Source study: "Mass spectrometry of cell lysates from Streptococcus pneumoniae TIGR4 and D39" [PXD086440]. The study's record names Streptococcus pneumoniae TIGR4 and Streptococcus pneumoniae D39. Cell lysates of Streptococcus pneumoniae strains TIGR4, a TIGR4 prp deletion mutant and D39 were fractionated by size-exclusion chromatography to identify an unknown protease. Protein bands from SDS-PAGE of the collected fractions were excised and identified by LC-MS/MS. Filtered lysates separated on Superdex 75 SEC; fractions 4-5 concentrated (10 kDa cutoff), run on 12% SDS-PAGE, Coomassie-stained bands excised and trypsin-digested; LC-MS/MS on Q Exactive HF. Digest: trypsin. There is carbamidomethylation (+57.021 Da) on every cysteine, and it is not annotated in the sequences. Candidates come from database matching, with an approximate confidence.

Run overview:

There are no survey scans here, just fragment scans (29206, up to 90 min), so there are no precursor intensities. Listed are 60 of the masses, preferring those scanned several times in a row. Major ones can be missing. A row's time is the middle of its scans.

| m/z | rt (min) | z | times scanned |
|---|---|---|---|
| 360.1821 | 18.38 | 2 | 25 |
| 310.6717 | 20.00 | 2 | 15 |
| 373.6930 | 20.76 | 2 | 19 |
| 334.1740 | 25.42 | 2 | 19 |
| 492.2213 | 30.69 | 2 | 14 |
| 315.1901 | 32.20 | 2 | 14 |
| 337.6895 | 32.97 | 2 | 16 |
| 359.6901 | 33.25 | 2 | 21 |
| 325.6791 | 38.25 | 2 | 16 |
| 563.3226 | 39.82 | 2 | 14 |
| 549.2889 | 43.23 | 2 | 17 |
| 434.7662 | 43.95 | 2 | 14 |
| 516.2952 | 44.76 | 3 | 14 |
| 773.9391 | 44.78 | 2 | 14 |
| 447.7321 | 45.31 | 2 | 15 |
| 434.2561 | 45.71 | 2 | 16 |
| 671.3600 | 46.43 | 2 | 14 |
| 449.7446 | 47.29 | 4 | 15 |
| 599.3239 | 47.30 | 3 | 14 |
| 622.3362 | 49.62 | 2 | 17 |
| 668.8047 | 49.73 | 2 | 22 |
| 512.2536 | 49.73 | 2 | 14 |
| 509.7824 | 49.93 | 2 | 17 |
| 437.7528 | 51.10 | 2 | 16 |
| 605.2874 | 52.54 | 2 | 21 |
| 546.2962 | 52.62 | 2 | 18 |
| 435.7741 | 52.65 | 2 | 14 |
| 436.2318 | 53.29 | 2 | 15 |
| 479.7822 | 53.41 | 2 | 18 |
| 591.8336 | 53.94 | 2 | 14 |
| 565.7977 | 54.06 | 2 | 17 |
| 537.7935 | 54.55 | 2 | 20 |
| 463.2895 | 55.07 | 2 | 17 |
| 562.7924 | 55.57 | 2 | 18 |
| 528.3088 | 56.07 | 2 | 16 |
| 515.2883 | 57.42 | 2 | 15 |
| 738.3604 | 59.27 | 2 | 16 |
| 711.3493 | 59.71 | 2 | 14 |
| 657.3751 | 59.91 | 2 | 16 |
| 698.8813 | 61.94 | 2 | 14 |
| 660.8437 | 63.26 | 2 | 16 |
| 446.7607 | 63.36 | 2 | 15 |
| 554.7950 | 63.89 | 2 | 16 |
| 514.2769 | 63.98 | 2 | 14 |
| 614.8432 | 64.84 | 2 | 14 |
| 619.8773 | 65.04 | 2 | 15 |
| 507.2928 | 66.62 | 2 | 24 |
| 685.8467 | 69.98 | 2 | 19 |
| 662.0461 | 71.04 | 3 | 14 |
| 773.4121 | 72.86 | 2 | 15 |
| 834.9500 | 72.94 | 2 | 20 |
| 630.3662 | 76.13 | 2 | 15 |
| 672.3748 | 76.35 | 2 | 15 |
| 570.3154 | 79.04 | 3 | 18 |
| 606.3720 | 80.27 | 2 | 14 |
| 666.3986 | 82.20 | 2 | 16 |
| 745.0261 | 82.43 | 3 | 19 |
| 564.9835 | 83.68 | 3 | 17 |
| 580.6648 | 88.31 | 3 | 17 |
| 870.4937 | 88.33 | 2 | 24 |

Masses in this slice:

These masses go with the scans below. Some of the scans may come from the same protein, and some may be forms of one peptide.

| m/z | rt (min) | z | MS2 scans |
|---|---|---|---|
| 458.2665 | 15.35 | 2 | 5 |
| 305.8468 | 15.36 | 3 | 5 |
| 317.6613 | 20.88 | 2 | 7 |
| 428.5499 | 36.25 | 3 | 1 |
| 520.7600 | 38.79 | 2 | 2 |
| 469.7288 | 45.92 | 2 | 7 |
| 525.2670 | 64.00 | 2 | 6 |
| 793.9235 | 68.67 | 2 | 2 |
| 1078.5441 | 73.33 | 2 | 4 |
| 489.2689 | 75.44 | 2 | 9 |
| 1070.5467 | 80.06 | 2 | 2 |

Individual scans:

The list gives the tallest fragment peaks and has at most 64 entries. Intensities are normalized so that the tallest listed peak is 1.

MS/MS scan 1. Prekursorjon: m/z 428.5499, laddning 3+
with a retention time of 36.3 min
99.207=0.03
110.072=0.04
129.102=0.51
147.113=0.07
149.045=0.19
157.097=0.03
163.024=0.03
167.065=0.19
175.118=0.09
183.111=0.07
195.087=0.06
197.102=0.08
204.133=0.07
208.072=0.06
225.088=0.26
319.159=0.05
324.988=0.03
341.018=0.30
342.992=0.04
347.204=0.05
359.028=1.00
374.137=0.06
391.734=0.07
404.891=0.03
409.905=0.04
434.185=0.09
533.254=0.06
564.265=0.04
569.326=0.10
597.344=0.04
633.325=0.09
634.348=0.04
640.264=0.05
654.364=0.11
Rank 1: GVDDDKGHITAR (prob. 99%)
Protein: Peptidase, M20/M25/M40 family protein (SPD_0152, A0A0H2ZLI6)
Marked peaks: y1 175.118 | y3 347.204 | y5 597.344 | y6 654.364 | y7++ 391.734 | b2 157.097 | a2 129.102 | immonium H 110.072

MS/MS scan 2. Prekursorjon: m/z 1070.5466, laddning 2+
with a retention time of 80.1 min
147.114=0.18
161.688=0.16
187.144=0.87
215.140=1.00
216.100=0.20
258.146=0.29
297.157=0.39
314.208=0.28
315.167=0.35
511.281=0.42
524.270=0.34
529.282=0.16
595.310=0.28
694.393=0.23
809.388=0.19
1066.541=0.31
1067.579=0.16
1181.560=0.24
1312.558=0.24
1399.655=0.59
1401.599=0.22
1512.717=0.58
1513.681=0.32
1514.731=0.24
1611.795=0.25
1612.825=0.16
Rank 1: TLVNTVLSMDKEDVATFEK (prob. 99%)
Protein: PTS system mannose-specific EIIAB component (manL, A0A0H2ZLY8)
Marked peaks: y1 147.114 | y4 524.270 | y5 595.310 | y9 1066.541 | y10 1181.560 | y12 1399.655 | y13 1512.717 | y14 1611.795 | b2 215.140 | b3 314.208 | y2-H2O 258.146 | b5-H2O 511.281 | a2 187.144 | internal-NT 216.100 | internal-VNT-H2O 297.157 | internal-VNT 315.167

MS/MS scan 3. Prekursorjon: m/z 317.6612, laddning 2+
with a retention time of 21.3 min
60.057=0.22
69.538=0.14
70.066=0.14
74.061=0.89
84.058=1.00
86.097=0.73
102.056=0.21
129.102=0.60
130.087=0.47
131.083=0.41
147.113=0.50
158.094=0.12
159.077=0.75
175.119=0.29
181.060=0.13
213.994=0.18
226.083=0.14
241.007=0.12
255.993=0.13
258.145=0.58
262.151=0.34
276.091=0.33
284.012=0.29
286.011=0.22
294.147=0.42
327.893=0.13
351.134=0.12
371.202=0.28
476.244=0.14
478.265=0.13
Rank 1: none found

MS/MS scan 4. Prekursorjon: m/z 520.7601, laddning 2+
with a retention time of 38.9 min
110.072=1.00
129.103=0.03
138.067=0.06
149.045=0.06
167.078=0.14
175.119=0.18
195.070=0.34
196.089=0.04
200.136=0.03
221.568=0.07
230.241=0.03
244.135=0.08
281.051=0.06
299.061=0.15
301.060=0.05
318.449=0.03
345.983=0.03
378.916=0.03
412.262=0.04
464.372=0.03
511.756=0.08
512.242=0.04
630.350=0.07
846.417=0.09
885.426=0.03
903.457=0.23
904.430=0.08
Rank 1: HGSEVNLER (prob. 99%)
Protein: Riboflavin synthase (ribE, A0A0H2ZQT1)
Marked peaks: y1 175.119 | y5 630.350 | y7 846.417 | y8 903.457 | y8-H2O 885.426 | prec-H2O++ 511.756 | prec-NH3++ 512.242 | immonium H 110.072

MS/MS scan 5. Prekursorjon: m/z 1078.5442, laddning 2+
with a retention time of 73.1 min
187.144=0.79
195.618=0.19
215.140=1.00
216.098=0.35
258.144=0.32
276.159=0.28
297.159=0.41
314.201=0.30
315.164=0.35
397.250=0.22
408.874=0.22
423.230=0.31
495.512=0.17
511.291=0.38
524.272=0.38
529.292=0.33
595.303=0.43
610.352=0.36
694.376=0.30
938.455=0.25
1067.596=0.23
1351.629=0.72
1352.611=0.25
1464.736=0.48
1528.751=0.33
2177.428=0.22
Compared with scan 2, this peptide measures about 16.00 Da heavier. The peaks in common include scan 2's b2, y4 and y5.
Rank 1: TLVNTVLSM[+15.9949]DKEDVATFEK (prob. 90%)
Protein: PTS system mannose-specific EIIAB component (manL, A0A0H2ZLY8)
Marked peaks: y2 276.159 | y3 423.230 | y4 524.272 | y5 595.303 | y6 694.376 | y8 938.455 | b2 215.140 | b5 529.292 | y2-H2O 258.144 | y13-CH4SO 1464.736 | b5-H2O 511.291 | b6-H2O 610.352 | a2 187.144 | internal-NT 216.098

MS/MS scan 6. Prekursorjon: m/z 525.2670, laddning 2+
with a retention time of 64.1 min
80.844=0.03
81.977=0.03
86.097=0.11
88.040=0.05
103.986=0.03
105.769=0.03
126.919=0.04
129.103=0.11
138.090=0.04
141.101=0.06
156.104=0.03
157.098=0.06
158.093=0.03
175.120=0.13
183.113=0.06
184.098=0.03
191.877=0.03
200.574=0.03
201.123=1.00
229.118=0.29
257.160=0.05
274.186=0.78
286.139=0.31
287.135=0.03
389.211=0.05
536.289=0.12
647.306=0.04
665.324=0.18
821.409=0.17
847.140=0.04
Rank 1: DLGVEFDVR (prob. 99%)
Protein: PTS system mannose-specific EIIAB component (manL, A0A0H2ZLY8)
Marked peaks: y1 175.120 | y2 274.186 | y3 389.211 | y4 536.289 | y5 665.324 | y7 821.409 | b2 229.118 | b3 286.139 | y1-NH3 158.093 | y2-NH3 257.160 | y5-H2O 647.306 | a1 88.040 | a2 201.123 | internal-GV-CO 129.103 | internal-GV 157.098 | immonium L/I 86.097

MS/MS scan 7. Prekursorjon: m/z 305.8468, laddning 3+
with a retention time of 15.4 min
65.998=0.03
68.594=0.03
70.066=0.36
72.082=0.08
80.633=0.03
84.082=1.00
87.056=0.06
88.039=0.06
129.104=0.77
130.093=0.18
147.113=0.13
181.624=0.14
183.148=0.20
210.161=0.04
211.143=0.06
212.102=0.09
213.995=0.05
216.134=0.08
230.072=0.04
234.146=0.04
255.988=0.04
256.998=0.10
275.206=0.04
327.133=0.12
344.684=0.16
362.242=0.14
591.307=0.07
Rank 1: KVPNDSKK (prob. 99%)
Protein: PTS system mannose-specific EIIAB component (manL, A0A0H2ZLY8)
Marked peaks: y1 147.113 | y2 275.206 | y3 362.242 | y3++ 181.624 | y5 591.307 | y6++ 344.684 | y1-H2O 129.104 | b2-H2O 210.161 | b2-NH3 211.143 | internal-PND 327.133 | immonium P 70.066 | immonium V 72.082 | immonium K-NH3 84.082 | immonium N 87.056 | immonium D 88.039

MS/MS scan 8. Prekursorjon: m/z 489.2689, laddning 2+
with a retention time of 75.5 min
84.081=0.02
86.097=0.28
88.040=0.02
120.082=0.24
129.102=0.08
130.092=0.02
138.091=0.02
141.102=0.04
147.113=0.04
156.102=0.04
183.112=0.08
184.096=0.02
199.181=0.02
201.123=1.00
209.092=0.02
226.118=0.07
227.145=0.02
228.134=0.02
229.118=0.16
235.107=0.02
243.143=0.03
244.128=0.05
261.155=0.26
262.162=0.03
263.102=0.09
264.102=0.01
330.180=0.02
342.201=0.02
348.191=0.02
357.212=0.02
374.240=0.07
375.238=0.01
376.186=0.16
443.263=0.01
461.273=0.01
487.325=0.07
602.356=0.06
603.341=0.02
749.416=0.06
Rank 1: DLFDLINK (prob. 99%)
Protein: PTS system mannose-specific EIIAB component (manL, A0A0H2ZLY8)
Marked peaks: y1 147.113 | y2 261.155 | y3 374.240 | y4 487.325 | y5 602.356 | y6 749.416 | b2 229.118 | b3 376.186 | y1-H2O 129.102 | y2-H2O 243.143 | y2-NH3 244.128 | y3-NH3 357.212 | a1 88.040 | a2 201.123 | a3 348.191 | internal-IN 228.134 | internal-FD-CO 235.107 | internal-FD 263.102 | internal-DLI 342.201 | immonium K-NH3 84.081 | immonium L/I 86.097 | immonium F 120.082

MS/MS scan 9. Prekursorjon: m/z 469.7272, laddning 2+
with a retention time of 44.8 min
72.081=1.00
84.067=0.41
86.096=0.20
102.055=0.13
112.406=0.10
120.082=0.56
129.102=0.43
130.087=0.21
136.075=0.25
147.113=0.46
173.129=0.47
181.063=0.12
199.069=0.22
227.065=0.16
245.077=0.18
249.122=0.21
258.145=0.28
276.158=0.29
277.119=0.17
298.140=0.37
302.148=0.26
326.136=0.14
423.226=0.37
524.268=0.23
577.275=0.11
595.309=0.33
Compared with scan 2, the neutral mass is about 1201.64 Da lighter. Recurring here: scan 2's y1, y4 and y5.
Rank 1: EDVATFEK (prob. 99%)
Protein: PTS system mannose-specific EIIAB component (manL, A0A0H2ZLY8)
Marked peaks: y1 147.113 | y2 276.158 | y3 423.226 | y4 524.268 | y5 595.309 | b2 245.077 | y1-H2O 129.102 | y1-NH3 130.087 | y2-H2O 258.145 | b2-H2O 227.065 | b3-H2O 326.136 | a1 102.055 | internal-TF 249.122 | internal-FE 277.119 | immonium V 72.081 | immonium F 120.082

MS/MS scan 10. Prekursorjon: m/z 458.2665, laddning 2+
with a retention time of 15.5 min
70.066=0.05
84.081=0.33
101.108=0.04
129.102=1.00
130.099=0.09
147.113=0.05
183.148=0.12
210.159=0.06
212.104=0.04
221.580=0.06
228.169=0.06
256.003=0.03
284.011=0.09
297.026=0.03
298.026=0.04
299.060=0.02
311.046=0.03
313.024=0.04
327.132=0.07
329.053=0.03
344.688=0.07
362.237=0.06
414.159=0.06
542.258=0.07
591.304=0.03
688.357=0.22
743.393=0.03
Same neutral mass as scan 7, in a different charge state and at about the same time. Shared peaks include scan 7's y1, y3, y5 and y6++.
Rank 1: KVPNDSKK (prob. 99%)
Protein: PTS system mannose-specific EIIAB component (manL, A0A0H2ZLY8)
Marked peaks: y1 147.113 | y3 362.237 | y5 591.304 | y6 688.357 | y6++ 344.688 | b2 228.169 | y1-H2O 129.102 | b2-H2O 210.159 | a1 101.108 | internal-PNDS 414.159 | immonium P 70.066 | immonium K-NH3 84.081

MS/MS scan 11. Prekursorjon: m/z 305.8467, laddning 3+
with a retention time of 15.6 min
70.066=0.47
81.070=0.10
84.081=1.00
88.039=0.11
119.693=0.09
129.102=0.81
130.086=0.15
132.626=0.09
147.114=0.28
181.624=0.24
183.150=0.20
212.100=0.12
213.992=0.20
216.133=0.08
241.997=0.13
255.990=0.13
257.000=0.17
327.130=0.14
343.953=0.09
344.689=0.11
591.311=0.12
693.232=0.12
The same neutral mass as scan 10, at another charge and at about the same time. Recurring here: scan 10's y1, y5 and y6++.
Rank 1: KVPNDSKK (prob. 99%)
Protein: PTS system mannose-specific EIIAB component (manL, A0A0H2ZLY8)
Marked peaks: y1 147.114 | y3++ 181.624 | y5 591.311 | y6++ 344.689 | y1-H2O 129.102 | y1-NH3 130.086 | internal-PND 327.130 | immonium P 70.066 | immonium K-NH3 84.081 | immonium D 88.039

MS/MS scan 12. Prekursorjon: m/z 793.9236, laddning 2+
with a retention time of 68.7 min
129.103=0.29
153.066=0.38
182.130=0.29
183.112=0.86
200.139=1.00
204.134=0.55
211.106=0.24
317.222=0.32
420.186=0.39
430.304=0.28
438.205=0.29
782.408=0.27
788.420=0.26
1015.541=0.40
Rank 1: QVGSTVNLENDILGK (prob. 90%)
Protein: Riboflavin synthase (ribE, A0A0H2ZQT1)
Marked peaks: y2 204.134 | y3 317.222 | y4 430.304 | y7 788.420 | y9 1015.541 | y1-H2O 129.103 | b2-NH3 211.106 | b8-NH3 782.408 | a2 200.139

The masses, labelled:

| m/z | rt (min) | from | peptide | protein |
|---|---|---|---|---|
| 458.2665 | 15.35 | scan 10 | KVPNDSKK | manL |
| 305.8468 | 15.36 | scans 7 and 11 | KVPNDSKK | manL |
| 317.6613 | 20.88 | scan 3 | not assigned | - |
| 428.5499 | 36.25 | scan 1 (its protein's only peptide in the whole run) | GVDDDKGHITAR | Peptidase, M20/M25/M40 family protein (A0A0H2ZLI6) (rests on one peptide) |
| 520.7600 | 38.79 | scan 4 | HGSEVNLER | ribE |
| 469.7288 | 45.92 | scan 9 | EDVATFEK | manL |
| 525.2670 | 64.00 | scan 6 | DLGVEFDVR | manL |
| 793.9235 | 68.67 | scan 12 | QVGSTVNLENDILGK | ribE |
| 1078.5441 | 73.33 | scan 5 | TLVNTVLSM[+15.9949]DKEDVATFEK | manL |
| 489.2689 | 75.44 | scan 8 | DLFDLINK | manL |
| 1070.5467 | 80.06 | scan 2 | TLVNTVLSMDKEDVATFEK | manL |

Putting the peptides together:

- Scans 2, 5, 6, 7, 8, 9, 10 and 11: 5 peptides of PTS system mannose-specific EIIAB component (manL, A0A0H2ZLY8). These scans cover residues 280-298 and 301-325 of its 329 residues.
- Scans 4 and 12: 2 peptides of Riboflavin synthase (ribE, A0A0H2ZQT1). These scans cover residues 77-85 and 173-187 of its 211 residues.